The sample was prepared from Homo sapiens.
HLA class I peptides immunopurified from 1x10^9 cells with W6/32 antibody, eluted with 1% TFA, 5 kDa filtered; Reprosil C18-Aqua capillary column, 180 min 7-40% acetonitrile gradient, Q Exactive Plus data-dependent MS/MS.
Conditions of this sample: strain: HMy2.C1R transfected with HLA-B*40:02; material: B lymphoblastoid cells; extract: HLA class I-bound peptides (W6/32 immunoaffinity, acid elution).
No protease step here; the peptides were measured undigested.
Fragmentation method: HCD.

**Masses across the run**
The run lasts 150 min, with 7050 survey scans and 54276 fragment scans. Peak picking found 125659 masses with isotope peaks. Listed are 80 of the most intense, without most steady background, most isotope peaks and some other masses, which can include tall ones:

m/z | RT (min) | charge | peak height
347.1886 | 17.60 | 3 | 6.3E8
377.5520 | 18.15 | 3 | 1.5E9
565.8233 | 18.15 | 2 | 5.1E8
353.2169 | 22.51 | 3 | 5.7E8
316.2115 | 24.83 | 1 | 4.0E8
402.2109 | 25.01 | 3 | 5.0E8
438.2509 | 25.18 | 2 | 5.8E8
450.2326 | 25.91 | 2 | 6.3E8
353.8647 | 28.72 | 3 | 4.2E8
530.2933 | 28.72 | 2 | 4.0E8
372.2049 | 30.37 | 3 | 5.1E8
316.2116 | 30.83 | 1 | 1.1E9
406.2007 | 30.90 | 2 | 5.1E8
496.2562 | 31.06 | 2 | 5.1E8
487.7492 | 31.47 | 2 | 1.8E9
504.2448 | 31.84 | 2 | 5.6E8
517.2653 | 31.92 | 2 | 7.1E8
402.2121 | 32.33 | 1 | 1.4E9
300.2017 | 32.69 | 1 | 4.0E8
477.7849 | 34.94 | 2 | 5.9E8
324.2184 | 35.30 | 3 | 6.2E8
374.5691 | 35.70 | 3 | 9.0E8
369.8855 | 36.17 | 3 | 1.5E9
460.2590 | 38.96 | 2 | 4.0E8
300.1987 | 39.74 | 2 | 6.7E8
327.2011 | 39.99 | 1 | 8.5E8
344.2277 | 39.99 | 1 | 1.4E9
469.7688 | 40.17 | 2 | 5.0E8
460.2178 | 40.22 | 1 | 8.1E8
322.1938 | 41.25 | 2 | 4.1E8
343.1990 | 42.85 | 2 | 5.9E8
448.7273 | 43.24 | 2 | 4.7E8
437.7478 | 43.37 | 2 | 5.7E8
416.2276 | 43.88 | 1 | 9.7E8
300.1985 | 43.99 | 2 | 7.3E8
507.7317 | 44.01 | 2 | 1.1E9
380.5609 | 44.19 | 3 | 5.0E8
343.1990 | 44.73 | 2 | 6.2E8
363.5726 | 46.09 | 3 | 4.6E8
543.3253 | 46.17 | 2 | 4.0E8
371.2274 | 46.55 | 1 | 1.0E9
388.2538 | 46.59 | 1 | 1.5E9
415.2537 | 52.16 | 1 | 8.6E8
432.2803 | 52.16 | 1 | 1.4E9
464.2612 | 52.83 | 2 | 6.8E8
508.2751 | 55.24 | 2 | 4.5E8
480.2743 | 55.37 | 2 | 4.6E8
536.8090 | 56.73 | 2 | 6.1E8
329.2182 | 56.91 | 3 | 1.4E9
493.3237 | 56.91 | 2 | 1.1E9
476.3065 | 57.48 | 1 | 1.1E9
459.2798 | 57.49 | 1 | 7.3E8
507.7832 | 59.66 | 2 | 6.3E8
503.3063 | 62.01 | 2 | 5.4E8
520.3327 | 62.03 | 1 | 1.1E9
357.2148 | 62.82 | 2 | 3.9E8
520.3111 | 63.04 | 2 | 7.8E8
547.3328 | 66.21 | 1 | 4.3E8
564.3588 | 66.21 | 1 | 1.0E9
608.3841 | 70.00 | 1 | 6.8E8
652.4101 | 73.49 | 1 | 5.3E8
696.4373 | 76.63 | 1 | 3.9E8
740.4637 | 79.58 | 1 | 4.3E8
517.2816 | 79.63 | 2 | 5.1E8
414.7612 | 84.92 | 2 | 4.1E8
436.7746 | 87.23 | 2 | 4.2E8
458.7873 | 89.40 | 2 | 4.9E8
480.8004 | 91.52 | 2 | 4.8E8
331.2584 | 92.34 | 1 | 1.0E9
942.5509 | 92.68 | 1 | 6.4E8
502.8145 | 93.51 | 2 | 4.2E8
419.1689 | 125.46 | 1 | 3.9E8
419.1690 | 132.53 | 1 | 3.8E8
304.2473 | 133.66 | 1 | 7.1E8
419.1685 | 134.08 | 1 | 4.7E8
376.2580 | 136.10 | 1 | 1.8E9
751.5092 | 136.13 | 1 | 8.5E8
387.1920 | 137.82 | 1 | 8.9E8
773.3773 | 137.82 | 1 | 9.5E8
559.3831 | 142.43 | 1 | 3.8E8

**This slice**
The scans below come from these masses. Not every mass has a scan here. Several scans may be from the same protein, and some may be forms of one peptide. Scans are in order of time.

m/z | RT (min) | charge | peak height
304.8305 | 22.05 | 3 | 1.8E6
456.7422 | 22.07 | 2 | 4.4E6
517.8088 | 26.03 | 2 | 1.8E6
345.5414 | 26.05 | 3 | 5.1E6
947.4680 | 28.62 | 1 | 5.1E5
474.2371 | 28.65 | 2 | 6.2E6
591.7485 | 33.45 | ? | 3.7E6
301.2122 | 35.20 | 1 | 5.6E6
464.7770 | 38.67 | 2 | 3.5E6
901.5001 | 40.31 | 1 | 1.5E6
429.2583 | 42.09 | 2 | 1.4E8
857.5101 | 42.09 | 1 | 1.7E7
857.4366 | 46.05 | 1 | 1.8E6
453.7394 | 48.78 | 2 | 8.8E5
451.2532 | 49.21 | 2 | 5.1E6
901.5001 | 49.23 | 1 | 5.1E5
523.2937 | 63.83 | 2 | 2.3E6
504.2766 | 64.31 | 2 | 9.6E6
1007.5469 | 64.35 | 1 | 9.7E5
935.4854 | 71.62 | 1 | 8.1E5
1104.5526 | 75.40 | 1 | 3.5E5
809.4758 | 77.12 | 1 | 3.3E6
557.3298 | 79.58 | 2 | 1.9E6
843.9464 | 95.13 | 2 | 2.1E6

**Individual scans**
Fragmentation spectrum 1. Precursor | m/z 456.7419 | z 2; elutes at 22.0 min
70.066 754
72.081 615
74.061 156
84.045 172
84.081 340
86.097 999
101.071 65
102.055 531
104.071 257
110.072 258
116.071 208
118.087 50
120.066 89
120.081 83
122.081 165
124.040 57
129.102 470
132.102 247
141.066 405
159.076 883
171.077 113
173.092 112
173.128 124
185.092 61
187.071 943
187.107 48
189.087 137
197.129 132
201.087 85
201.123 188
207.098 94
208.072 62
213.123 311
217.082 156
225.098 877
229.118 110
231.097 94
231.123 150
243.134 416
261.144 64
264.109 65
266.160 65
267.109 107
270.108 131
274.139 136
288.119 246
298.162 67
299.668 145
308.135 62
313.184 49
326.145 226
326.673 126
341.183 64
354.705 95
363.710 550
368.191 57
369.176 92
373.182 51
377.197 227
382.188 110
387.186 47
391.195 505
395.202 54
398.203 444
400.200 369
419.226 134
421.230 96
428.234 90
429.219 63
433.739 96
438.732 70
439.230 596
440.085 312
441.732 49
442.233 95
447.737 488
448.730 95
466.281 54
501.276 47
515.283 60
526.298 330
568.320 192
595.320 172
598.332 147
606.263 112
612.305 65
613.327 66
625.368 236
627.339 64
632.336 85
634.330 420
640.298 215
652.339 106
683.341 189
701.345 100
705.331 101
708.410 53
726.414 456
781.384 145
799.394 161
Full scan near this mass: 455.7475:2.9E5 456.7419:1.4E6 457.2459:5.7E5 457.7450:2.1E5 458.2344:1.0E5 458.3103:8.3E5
Leading candidate: GETVKHEI (confident, 99%)
Annotated peaks:
  72.081 immonium V
  74.061 immonium T
  84.045 immonium E-H2O
  84.081 immonium K-NH3
  86.097 immonium L/I
  102.055 immonium E
  110.072 immonium H
  132.102 y1
  159.076 a2
  173.128 internal-TV-CO
  187.071 b2
  201.123 internal-TV
  231.097 internal-ET
  243.134 y2-H2O
  261.144 y2
  266.160 internal-KH
  267.109 internal-HE
  270.108 b3-H2O
  288.119 b3
  313.184 y5^2
  326.673 b6^2
  354.705 y6-H2O^2
  363.710 y6^2
  369.176 b4-H2O
  382.188 b7-H2O^2
  387.186 b4
  391.195 b7^2
  395.202 internal-KHE
  398.203 y3
  419.226 y7-H2O^2
  428.234 y7^2
  447.737 precursor-H2O^2
  515.283 b5
  526.298 y4
  625.368 y5
  634.330 b6-H2O
  652.339 b6
  708.410 y6-H2O
  726.414 y6
  781.384 b7

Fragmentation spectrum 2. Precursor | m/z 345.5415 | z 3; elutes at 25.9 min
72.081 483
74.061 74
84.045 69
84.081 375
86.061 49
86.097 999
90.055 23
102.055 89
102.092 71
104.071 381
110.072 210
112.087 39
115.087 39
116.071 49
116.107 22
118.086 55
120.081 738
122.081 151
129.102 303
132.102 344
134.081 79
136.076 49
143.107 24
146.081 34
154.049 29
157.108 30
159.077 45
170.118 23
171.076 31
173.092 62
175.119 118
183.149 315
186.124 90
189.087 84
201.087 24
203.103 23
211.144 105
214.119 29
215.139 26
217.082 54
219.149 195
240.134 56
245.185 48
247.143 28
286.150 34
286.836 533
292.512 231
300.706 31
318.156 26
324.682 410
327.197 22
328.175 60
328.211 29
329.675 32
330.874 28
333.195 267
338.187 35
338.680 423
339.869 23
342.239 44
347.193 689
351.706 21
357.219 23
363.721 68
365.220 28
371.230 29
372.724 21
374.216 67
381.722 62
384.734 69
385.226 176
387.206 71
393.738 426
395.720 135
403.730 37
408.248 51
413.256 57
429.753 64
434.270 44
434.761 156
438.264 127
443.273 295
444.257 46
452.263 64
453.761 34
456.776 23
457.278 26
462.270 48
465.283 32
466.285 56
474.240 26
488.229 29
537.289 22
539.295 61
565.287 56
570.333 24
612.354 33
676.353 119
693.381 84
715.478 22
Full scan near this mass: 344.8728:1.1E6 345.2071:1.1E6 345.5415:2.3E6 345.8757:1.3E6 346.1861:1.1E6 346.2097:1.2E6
Leading candidate: KERAAHPLL (probable, 85%) or other (unlikely, 15%)
Annotated peaks:
  84.045 immonium E-H2O
  84.081 immonium K-NH3
  86.097 immonium L/I
  102.055 immonium E
  110.072 immonium H
  112.087 immonium R-NH3
  132.102 y1
  240.134 b2-H2O
  245.185 y2
  338.187 b6-H2O^2
  338.680 b6-NH3^2
  339.869 precursor-NH3^3
  342.239 y3
  347.193 b6^2
  387.206 b7-NH3^2
  395.720 b7^2
  452.263 b8^2
  453.761 y8^2
  539.295 b5-NH3
  676.353 b6-NH3
  693.381 b6

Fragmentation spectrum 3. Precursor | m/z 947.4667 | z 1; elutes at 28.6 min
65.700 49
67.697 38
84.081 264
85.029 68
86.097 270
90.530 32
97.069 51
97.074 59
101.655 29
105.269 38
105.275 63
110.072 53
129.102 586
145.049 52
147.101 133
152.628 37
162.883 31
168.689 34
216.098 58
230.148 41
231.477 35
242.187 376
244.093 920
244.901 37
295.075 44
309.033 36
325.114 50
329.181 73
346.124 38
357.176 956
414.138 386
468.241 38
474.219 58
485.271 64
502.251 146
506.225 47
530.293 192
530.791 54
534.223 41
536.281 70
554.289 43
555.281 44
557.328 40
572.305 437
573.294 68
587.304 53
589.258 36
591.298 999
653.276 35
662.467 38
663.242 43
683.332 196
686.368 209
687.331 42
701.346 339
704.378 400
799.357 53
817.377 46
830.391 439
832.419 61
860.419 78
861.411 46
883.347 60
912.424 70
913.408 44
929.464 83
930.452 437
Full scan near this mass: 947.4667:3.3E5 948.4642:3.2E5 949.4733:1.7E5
Leading candidate: NEIKSEEV (confident, 99%)
Annotated peaks:
  84.081 immonium K-NH3
  86.097 immonium L/I
  216.098 a2
  242.187 internal-IK
  244.093 b2
  329.181 a3
  346.124 internal-SEE
  357.176 b3
  468.241 b4-NH3
  474.219 internal-KSEE
  485.271 b4
  554.289 b5-H2O
  555.281 b5-NH3
  572.305 b5
  591.298 y5
  683.332 b6-H2O
  686.368 y6-H2O
  701.346 b6
  704.378 y6
  830.391 b7
  929.464 precursor-H2O

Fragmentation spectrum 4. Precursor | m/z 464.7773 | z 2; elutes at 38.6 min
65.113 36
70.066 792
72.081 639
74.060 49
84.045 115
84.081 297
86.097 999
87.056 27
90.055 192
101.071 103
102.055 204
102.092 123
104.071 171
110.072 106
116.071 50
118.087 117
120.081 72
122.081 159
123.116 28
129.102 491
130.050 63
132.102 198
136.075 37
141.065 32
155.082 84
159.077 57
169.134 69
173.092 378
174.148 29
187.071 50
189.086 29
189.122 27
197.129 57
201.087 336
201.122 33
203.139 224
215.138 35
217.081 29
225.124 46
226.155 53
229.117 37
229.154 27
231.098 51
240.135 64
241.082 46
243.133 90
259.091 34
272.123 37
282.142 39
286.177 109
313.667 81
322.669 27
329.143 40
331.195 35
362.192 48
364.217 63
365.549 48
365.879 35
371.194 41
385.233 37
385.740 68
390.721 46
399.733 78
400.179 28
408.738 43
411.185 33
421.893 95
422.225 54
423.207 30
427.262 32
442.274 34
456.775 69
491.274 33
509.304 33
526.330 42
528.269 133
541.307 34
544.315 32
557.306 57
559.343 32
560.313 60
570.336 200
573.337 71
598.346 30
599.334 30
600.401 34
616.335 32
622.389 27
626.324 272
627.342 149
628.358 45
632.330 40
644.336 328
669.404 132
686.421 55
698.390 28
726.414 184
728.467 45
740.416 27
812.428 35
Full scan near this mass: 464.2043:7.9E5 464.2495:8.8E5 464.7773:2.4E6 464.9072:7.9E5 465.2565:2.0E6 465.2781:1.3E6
Leading candidate: AEQAKVVLA (probable, 85%) or other (unlikely, 15%)
Annotated peaks:
  72.081 immonium V
  84.045 immonium E-H2O
  84.081 immonium K-NH3
  86.097 immonium L/I
  90.055 y1
  101.071 immonium Q
  102.055 immonium E
  173.092 a2
  201.087 b2
  203.139 y2
  329.143 b3
  400.179 b4
  427.262 internal-QAKV
  528.269 b5
  600.401 y6
  627.342 b6
  726.414 b7
  728.467 y7

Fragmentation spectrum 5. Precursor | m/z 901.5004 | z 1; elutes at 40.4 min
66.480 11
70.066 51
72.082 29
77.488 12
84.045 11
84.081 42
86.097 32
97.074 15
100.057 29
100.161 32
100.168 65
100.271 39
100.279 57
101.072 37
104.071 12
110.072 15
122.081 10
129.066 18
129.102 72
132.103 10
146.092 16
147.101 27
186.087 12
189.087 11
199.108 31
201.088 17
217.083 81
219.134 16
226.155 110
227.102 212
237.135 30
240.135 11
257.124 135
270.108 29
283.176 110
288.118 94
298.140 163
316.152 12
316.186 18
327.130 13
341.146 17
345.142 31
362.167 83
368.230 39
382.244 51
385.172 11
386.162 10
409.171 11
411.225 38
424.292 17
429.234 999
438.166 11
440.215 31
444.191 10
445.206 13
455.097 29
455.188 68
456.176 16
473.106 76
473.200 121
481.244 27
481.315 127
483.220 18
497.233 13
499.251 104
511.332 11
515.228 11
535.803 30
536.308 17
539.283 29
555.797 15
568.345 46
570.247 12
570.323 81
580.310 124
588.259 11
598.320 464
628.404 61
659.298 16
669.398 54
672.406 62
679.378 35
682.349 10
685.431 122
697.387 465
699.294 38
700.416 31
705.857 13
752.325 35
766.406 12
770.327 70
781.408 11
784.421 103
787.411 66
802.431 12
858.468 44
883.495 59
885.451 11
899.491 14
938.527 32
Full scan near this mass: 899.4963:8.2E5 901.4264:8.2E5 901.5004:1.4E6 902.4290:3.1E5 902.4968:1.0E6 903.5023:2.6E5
Leading candidate: SEGPKVVSV (confident, 99%)
Annotated peaks:
  70.066 immonium P
  72.082 immonium V
  84.045 immonium E-H2O
  84.081 immonium K-NH3
  189.087 a2
  217.083 b2
  283.176 internal-GPK
  382.244 internal-GPKV
  424.292 internal-PKVV
  481.244 b5-H2O
  499.251 b5
  570.323 a6
  580.310 b6-H2O
  598.320 b6
  628.404 y6
  669.398 a7
  679.378 b7-H2O
  685.431 y7
  697.387 b7
  766.406 b8-H2O
  784.421 b8
  883.495 precursor-H2O

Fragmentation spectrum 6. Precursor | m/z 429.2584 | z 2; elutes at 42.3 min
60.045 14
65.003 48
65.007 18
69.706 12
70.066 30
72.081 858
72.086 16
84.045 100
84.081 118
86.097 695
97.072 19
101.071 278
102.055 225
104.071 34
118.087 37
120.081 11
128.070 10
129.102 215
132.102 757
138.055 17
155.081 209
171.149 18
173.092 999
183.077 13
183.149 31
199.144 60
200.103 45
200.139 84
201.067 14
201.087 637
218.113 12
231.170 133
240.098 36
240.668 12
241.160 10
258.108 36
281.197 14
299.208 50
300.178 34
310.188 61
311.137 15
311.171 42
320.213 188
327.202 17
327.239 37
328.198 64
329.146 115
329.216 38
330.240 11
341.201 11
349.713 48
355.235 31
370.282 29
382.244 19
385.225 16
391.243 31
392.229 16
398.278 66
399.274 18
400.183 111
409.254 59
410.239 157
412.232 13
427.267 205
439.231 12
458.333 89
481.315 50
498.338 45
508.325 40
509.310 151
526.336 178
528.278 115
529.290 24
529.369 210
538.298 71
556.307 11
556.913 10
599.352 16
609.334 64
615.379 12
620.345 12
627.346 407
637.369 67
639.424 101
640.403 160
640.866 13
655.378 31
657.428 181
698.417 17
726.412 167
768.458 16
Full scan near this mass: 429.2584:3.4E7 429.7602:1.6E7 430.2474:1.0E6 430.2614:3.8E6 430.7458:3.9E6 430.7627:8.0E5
Relative to scan 4, this peptide measures about 71.04 Da lighter. The peaks in common include scan 4's b2, b3, b4, b5, b6 and b7. Shifted by that mass: scan 4's y2 to 132.102 (y1 here), y6 to 529.369 (y5 here), y7 to 657.428 (y6 here).
Leading candidate: AEQAKVVL (confident, 99%)
Annotated peaks:
  72.081 immonium V
  84.045 immonium E-H2O
  84.081 immonium K-NH3
  86.097 immonium L/I
  101.071 immonium Q
  102.055 immonium E
  132.102 y1
  171.149 internal-VV-CO
  173.092 a2
  183.077 b2-H2O
  199.144 internal-VV
  200.103 internal-QA
  200.139 internal-AK
  201.087 b2
  231.170 y2
  240.098 internal-EQ-H2O
  258.108 internal-EQ
  299.208 internal-AKV
  311.137 b3-H2O
  327.239 internal-KVV
  328.198 internal-QAK
  329.146 b3
  329.216 y6^2
  330.240 y3
  385.225 y7-NH3^2
  398.278 internal-AKVV
  400.183 b4
  427.267 internal-QAKV
  458.333 y4
  528.278 b5
  529.369 y5
  599.352 a6
  609.334 b6-H2O
  627.346 b6
  640.403 y6-NH3
  657.428 y6
  698.417 a7
  726.412 b7
  768.458 y7-H2O

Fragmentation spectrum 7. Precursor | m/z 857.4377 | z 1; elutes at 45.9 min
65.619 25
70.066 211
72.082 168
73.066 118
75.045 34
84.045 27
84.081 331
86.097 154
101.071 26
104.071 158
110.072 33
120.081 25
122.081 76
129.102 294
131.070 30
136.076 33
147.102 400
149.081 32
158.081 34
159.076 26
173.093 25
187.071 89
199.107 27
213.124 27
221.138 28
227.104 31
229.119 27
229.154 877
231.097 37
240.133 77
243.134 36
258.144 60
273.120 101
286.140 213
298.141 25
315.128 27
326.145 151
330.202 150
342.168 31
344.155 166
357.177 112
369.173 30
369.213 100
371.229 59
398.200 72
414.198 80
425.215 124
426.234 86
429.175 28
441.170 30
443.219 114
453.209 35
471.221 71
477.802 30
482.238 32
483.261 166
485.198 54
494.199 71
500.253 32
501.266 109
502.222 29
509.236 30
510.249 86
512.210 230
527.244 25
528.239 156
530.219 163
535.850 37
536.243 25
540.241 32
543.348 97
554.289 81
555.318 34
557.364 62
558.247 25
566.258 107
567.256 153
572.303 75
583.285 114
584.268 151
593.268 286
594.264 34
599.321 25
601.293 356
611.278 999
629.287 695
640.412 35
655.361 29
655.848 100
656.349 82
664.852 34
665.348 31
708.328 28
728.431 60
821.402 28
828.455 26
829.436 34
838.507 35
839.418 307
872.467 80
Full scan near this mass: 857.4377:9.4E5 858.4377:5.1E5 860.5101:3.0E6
Leading candidate: GEVAGGGTPL (confident, 99%)
Annotated peaks:
  70.066 immonium P
  72.082 immonium V
  84.045 immonium E-H2O
  86.097 immonium L/I
  159.076 a2
  187.071 b2
  199.107 internal-TP
  229.119 internal-EV
  229.154 y2
  258.144 a3
  273.120 internal-GGGT
  286.140 b3
  330.202 y3
  357.177 b4
  369.213 y4-H2O
  414.198 b5
  426.234 y5-H2O
  453.209 b6-H2O
  471.221 b6
  483.261 y6-H2O
  501.266 y6
  528.239 b7
  554.289 y7-H2O
  572.303 y7
  601.293 a8
  611.278 b8-H2O
  629.287 b8
  708.328 b9-H2O
  839.418 precursor-H2O

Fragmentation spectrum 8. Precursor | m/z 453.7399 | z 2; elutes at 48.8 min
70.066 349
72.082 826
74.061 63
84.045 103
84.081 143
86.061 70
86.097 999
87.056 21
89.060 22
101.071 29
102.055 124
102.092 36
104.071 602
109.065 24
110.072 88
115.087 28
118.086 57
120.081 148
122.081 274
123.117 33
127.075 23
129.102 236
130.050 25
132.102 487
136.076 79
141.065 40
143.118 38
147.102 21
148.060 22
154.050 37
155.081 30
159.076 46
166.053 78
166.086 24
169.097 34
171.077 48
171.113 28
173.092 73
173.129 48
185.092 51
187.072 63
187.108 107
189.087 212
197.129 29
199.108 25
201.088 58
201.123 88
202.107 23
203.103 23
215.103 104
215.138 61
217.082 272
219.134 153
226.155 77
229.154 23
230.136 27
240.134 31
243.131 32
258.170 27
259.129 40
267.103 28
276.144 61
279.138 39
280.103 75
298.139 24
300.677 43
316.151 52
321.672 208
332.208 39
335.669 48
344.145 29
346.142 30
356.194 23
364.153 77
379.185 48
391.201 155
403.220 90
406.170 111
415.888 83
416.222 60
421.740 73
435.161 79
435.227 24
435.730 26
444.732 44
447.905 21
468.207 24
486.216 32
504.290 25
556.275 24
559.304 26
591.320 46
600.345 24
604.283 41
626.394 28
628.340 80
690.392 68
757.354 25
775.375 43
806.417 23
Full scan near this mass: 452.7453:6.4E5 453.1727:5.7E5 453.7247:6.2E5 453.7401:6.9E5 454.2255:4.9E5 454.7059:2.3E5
Leading candidate: SEARAIM(ox)L (unlikely, 35%) or other (likely, 65%)
Annotated peaks:
  84.045 immonium E-H2O
  86.097 immonium L/I
  102.055 immonium E
  132.102 y1
  189.087 a2
  215.138 y2-CH4SO
  217.082 b2
  279.138 y2
  379.185 b7-H2O^2
  421.740 precursor-CH4SO^2
  444.732 precursor-H2O^2
  600.345 a6
  626.394 y6-CH4SO
  628.340 b6
  690.392 y6
  775.375 b7

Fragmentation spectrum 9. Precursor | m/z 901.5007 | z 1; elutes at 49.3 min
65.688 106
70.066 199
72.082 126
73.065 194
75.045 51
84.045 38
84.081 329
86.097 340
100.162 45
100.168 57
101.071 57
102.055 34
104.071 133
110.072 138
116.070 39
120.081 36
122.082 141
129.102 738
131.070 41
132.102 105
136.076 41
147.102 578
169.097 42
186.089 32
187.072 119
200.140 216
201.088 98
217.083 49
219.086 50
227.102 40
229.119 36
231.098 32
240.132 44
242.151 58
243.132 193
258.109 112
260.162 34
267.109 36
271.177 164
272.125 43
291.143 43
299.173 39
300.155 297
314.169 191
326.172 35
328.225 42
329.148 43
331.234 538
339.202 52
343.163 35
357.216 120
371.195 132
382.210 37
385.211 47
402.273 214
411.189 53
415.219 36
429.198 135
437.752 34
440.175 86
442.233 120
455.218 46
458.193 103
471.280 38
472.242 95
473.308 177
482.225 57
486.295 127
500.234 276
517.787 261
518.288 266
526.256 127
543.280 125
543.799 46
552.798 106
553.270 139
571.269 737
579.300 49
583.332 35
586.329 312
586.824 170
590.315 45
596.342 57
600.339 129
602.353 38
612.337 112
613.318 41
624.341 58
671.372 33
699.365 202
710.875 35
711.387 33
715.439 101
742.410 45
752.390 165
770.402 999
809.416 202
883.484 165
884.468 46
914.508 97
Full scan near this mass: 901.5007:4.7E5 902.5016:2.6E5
Leading candidate: GELEAAKAL (confident, 99%)
Annotated peaks:
  84.045 immonium E-H2O
  84.081 immonium K-NH3
  86.097 immonium L/I
  102.055 immonium E
  132.102 y1
  187.072 b2
  271.177 internal-AAK
  272.125 internal-EAA
  300.155 b3
  314.169 internal-LEA
  331.234 y3
  385.211 internal-LEAA
  402.273 y4
  411.189 b4-H2O
  429.198 b4
  472.242 a5
  473.308 y5
  482.225 b5-H2O
  500.234 b5
  543.280 a6
  553.270 b6-H2O
  571.269 b6
  602.353 y6
  671.372 a7
  699.365 b7
  715.439 y7
  742.410 a8
  752.390 b8-H2O
  770.402 b8
  883.484 precursor-H2O
  884.468 precursor-NH3

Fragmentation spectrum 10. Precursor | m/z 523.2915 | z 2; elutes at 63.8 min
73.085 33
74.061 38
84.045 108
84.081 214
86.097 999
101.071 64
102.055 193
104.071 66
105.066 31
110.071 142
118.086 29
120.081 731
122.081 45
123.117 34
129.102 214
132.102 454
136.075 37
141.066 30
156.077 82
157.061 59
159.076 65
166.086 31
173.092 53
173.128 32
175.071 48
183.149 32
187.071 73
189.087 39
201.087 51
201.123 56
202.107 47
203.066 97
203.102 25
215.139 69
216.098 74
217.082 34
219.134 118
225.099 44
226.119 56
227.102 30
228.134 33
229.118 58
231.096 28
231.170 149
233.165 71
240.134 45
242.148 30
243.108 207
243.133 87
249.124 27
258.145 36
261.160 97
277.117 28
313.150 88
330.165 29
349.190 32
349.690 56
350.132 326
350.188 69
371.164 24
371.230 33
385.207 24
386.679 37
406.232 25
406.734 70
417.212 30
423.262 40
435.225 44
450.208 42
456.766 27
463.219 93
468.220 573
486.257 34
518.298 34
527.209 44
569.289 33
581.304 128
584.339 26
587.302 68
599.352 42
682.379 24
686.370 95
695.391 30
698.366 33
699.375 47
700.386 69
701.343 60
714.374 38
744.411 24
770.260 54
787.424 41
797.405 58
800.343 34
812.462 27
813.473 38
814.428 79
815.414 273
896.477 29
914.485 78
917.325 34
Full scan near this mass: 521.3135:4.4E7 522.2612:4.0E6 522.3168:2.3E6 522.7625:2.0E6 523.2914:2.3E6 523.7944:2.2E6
Leading candidate: KELDTVEVL (confident, 99%)
Annotated peaks:
  74.061 immonium T
  84.045 immonium E-H2O
  84.081 immonium K-NH3
  86.097 immonium L/I
  102.055 immonium E
  132.102 y1
  231.170 y2
  240.134 b2-H2O
  258.145 b2
  330.165 internal-LDT
  371.230 b3
  486.257 b4
  569.289 b5-H2O
  587.302 b5
  686.370 b6
  787.424 a7
  797.405 b7-H2O
  815.414 b7
  896.477 b8-H2O
  914.485 b8

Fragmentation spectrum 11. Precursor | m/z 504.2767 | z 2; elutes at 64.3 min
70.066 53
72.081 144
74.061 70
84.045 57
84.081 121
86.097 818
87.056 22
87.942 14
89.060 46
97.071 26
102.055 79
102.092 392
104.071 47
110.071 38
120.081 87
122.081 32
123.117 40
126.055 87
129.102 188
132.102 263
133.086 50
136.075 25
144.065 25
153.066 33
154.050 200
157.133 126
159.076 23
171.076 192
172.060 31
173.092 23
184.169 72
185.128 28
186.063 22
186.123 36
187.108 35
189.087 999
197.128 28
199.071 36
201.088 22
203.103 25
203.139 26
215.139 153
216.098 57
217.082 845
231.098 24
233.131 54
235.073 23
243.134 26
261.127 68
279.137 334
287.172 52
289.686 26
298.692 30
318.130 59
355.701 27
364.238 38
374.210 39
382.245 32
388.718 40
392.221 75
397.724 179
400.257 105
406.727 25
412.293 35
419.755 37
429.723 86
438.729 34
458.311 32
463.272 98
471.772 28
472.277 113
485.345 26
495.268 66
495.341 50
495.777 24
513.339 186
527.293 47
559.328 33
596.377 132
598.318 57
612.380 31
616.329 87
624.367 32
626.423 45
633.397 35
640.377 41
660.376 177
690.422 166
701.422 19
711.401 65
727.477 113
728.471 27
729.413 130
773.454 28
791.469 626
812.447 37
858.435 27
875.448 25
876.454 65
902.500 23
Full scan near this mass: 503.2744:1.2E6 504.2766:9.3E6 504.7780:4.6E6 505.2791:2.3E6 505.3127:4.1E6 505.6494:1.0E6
Leading candidate: SETGKLIM(ox)L (confident, 99%)
Annotated peaks:
  74.061 immonium T
  84.045 immonium E-H2O
  84.081 immonium K-NH3
  86.097 immonium L/I
  102.055 immonium E
  132.102 y1
  159.076 internal-TG
  186.123 internal-GK
  189.087 a2
  199.071 b2-H2O
  203.103 internal-ET-CO
  215.139 y2-CH4SO
  217.082 b2
  231.098 internal-ET
  261.127 y2-H2O
  279.137 y2
  287.172 internal-TGK
  318.130 b3
  374.210 y3-H2O
  392.221 y3
  400.257 internal-TGKL
  412.293 internal-GKLI
  429.723 b8-H2O^2
  438.729 b8^2
  472.277 precursor-CH4SO^2
  495.268 precursor-H2O^2
  598.318 b6-H2O
  616.329 b6
  626.423 y6-CH4SO
  633.397 y5
  690.422 y6
  701.422 a7
  711.401 b7-H2O
  729.413 b7
  773.454 y7-H2O
  791.469 y7
  812.447 b8-CH4SO
  858.435 b8-H2O
  876.454 b8
  902.500 y8-H2O

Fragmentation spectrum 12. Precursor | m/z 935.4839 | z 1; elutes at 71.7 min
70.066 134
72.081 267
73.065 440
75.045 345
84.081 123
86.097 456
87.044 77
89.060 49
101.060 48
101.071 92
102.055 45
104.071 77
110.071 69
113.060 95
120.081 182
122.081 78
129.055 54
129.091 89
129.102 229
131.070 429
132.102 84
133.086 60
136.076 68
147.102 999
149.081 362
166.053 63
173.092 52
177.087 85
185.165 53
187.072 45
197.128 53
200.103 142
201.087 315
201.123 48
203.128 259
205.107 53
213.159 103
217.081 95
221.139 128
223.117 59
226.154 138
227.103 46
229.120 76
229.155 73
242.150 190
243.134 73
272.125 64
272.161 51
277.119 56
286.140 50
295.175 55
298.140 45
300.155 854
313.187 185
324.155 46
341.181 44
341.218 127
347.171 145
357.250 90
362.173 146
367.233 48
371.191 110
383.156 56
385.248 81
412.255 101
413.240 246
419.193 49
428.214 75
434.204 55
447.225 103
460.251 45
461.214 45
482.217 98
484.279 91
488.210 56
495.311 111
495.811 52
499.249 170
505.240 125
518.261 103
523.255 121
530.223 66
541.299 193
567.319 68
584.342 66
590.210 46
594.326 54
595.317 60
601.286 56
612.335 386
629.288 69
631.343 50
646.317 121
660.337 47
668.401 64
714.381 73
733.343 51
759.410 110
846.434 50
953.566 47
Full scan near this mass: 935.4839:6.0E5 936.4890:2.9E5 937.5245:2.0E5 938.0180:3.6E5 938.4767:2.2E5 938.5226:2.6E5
Leading candidate: AEVIQAFSA (confident, 99%)
Annotated peaks:
  72.081 immonium V
  86.097 immonium L/I
  101.071 immonium Q
  102.055 immonium E
  120.081 immonium F
  173.092 a2
  177.087 y2
  201.087 b2
  272.161 a3
  300.155 b3
  313.187 internal-IQA
  324.155 y3
  341.218 internal-VIQ
  347.171 internal-QAF
  412.255 internal-VIQA
  413.240 b4
  434.204 internal-QAFS
  505.240 y5-H2O
  523.255 y5
  541.299 b5
  584.342 a6
  594.326 b6-H2O
  612.335 b6
  759.410 b7
  846.434 b8

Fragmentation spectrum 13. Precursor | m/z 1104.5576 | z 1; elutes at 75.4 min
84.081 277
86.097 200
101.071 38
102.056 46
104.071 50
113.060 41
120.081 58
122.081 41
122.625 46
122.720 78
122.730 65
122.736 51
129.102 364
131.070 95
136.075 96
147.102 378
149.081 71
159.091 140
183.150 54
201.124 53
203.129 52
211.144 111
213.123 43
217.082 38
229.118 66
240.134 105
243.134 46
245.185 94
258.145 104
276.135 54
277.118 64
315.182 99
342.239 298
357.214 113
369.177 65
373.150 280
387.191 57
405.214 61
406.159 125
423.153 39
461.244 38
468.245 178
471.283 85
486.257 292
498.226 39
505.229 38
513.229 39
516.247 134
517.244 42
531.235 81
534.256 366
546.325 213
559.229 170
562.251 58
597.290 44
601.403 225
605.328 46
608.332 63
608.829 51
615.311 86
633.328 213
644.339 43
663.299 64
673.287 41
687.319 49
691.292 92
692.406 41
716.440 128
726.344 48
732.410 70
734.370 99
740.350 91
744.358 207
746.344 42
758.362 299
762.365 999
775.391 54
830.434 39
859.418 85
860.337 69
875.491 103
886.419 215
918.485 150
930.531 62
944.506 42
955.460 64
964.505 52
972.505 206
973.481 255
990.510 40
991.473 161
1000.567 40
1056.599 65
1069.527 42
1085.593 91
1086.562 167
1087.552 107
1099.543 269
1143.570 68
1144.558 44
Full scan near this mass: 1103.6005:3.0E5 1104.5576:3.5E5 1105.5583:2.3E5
Leading candidate: GEWWKAQSL (probable, 90%)
Annotated peaks:
  84.081 immonium K-NH3
  86.097 immonium L/I
  101.071 immonium Q
  102.056 immonium E
  159.091 immonium W
  201.124 y2-H2O
  373.150 b3
  531.235 a4
  546.325 y5
  559.229 b4
  687.319 b5
  732.410 y6
  740.350 b6-H2O
  758.362 b6
  886.419 b7
  918.485 y7

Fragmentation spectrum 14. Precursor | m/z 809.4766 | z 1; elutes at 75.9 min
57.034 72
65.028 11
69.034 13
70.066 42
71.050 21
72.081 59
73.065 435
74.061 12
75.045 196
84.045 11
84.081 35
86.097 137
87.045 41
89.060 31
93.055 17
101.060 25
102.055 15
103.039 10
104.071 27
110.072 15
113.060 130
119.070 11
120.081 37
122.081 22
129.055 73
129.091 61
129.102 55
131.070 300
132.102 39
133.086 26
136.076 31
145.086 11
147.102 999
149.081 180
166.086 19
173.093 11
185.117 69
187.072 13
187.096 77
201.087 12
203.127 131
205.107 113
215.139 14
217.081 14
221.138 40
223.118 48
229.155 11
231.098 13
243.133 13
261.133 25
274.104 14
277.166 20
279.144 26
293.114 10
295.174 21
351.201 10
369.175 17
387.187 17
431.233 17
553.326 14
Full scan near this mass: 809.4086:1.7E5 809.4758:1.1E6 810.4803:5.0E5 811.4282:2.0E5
Leading candidate: AEAPVLPL (likely, 80%) or other (unlikely, 20%)
Annotated peaks:
  70.066 immonium P
  72.081 immonium V
  84.045 immonium E-H2O
  86.097 immonium L/I
  102.055 immonium E
  132.102 y1
  173.093 a2
  201.087 b2
  229.155 y2
  369.175 b4

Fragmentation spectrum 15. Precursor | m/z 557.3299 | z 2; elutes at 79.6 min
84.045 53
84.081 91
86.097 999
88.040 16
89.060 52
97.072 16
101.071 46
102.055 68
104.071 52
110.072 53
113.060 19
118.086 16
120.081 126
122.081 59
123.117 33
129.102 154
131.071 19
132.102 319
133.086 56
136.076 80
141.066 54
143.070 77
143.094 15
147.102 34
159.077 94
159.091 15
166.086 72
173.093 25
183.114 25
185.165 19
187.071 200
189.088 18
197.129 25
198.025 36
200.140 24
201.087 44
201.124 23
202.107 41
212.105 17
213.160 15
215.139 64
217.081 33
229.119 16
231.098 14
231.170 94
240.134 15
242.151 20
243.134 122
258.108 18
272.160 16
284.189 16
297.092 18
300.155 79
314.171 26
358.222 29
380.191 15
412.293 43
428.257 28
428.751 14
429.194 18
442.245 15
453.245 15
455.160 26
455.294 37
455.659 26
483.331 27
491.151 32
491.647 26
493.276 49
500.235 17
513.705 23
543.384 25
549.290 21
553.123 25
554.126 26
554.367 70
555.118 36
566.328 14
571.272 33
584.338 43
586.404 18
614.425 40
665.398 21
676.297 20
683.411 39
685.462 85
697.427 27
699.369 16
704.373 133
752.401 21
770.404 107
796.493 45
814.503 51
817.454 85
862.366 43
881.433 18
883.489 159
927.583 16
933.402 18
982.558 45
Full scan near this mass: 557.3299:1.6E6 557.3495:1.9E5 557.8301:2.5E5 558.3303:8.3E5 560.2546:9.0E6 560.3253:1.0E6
Against scan 9, the neutral mass is about 212.15 Da heavier. Recurring here: scan 9's b2, b3, b4, b5, b6, b7, b8 and y1. Shifted by that mass: scan 9's y3 to 543.384 (y5 here), y4 to 614.425 (y6 here), y5 to 685.462 (y7 here), y6 to 814.503 (y8 here), y7 to 927.583 (y9 here).
Leading candidate: GELEAAKALVL (confident, 99%)
Annotated peaks:
  84.045 immonium E-H2O
  84.081 immonium K-NH3
  86.097 immonium L/I
  102.055 immonium E
  132.102 y1
  159.077 a2
  173.093 internal-EA-CO
  187.071 b2
  200.140 internal-AK
  201.087 internal-EA
  213.160 y2-H2O
  215.139 internal-EL-CO
  231.170 y2
  243.134 internal-EL
  272.160 a3
  300.155 b3
  314.171 internal-LEA
  412.293 internal-KALV
  429.194 b4
  442.245 b9^2
  455.294 y9-H2O^2
  500.235 b5
  543.384 y5
  571.272 b6
  614.425 y6
  685.462 y7
  699.369 b7
  752.401 b8-H2O
  770.404 b8
  796.493 y8-H2O
  814.503 y8
  883.489 b9
  927.583 y9
  982.558 b10

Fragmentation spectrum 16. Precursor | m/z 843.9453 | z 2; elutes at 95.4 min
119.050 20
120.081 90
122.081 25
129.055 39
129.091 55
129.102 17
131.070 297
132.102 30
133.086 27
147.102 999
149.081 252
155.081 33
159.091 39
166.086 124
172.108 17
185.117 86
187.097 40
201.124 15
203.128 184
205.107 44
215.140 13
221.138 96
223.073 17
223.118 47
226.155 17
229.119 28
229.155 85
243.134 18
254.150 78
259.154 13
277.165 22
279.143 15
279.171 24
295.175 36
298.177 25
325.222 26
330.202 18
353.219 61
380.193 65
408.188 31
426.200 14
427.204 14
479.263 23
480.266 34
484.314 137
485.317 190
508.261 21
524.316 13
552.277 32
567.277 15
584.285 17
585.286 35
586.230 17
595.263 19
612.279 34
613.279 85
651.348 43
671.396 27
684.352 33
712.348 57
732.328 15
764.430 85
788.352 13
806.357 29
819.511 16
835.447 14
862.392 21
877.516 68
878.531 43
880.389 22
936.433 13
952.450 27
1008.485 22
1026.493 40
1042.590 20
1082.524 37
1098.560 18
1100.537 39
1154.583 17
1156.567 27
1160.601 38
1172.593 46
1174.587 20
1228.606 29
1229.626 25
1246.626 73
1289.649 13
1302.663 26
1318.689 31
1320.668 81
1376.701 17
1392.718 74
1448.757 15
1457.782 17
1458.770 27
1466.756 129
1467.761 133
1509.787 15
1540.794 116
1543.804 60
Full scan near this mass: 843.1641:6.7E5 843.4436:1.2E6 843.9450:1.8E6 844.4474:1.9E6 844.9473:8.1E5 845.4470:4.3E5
Leading candidate: not identified

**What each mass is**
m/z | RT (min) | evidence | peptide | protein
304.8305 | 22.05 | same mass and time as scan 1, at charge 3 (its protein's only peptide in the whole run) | GETVKHEI | CASC3 (rests on one peptide)
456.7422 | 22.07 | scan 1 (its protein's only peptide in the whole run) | GETVKHEI | CASC3 (rests on one peptide)
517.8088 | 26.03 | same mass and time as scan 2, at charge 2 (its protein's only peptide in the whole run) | KERAAHPLL | LILRB4 (rests on one peptide)
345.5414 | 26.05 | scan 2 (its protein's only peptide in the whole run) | KERAAHPLL | LILRB4 (rests on one peptide)
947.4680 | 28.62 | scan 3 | NEIKSEEV | DHX9
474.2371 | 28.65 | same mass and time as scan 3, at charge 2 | NEIKSEEV | DHX9
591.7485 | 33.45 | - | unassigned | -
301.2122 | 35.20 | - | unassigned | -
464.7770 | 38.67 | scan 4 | AEQAKVVLA | C12orf57
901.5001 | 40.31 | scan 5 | SEGPKVVSV | ZNF687
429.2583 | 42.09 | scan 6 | AEQAKVVL | C12orf57
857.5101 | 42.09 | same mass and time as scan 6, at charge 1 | AEQAKVVL | C12orf57
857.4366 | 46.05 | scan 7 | GEVAGGGTPL | FEM1A
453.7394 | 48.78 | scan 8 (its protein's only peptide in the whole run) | SEARAIM(ox)L (only a guess) | SLC5A6, if the peptide is right (rests on one peptide)
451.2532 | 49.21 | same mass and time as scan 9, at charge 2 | GELEAAKAL | STAT6
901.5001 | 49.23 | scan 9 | GELEAAKAL | STAT6
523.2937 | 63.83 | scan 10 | KELDTVEVL | NISCH
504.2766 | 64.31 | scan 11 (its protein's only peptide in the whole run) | SETGKLIM(ox)L | ZNF280C (rests on one peptide)
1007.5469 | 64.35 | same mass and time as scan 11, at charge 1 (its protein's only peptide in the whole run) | SETGKLIM(ox)L | ZNF280C (rests on one peptide)
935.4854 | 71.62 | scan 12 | AEVIQAFSA | C12orf57
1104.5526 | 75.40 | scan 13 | GEWWKAQSL | LCK
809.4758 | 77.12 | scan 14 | AEAPVLPL (uncertain) | ZNF687, if the peptide is right
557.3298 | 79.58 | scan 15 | GELEAAKALVL | STAT6
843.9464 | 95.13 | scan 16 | unassigned | -

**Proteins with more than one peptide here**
- Scans 4, 6 and 12: 3 peptides of Protein C10 (C12orf57, Q99622). These scans cover residues 13-29 of its 126 residues.
- Scans 9 and 15: 2 peptides of Signal transducer and activator of transcription 6 (STAT6, P42226). These scans cover residues 188-198 of its 847 residues.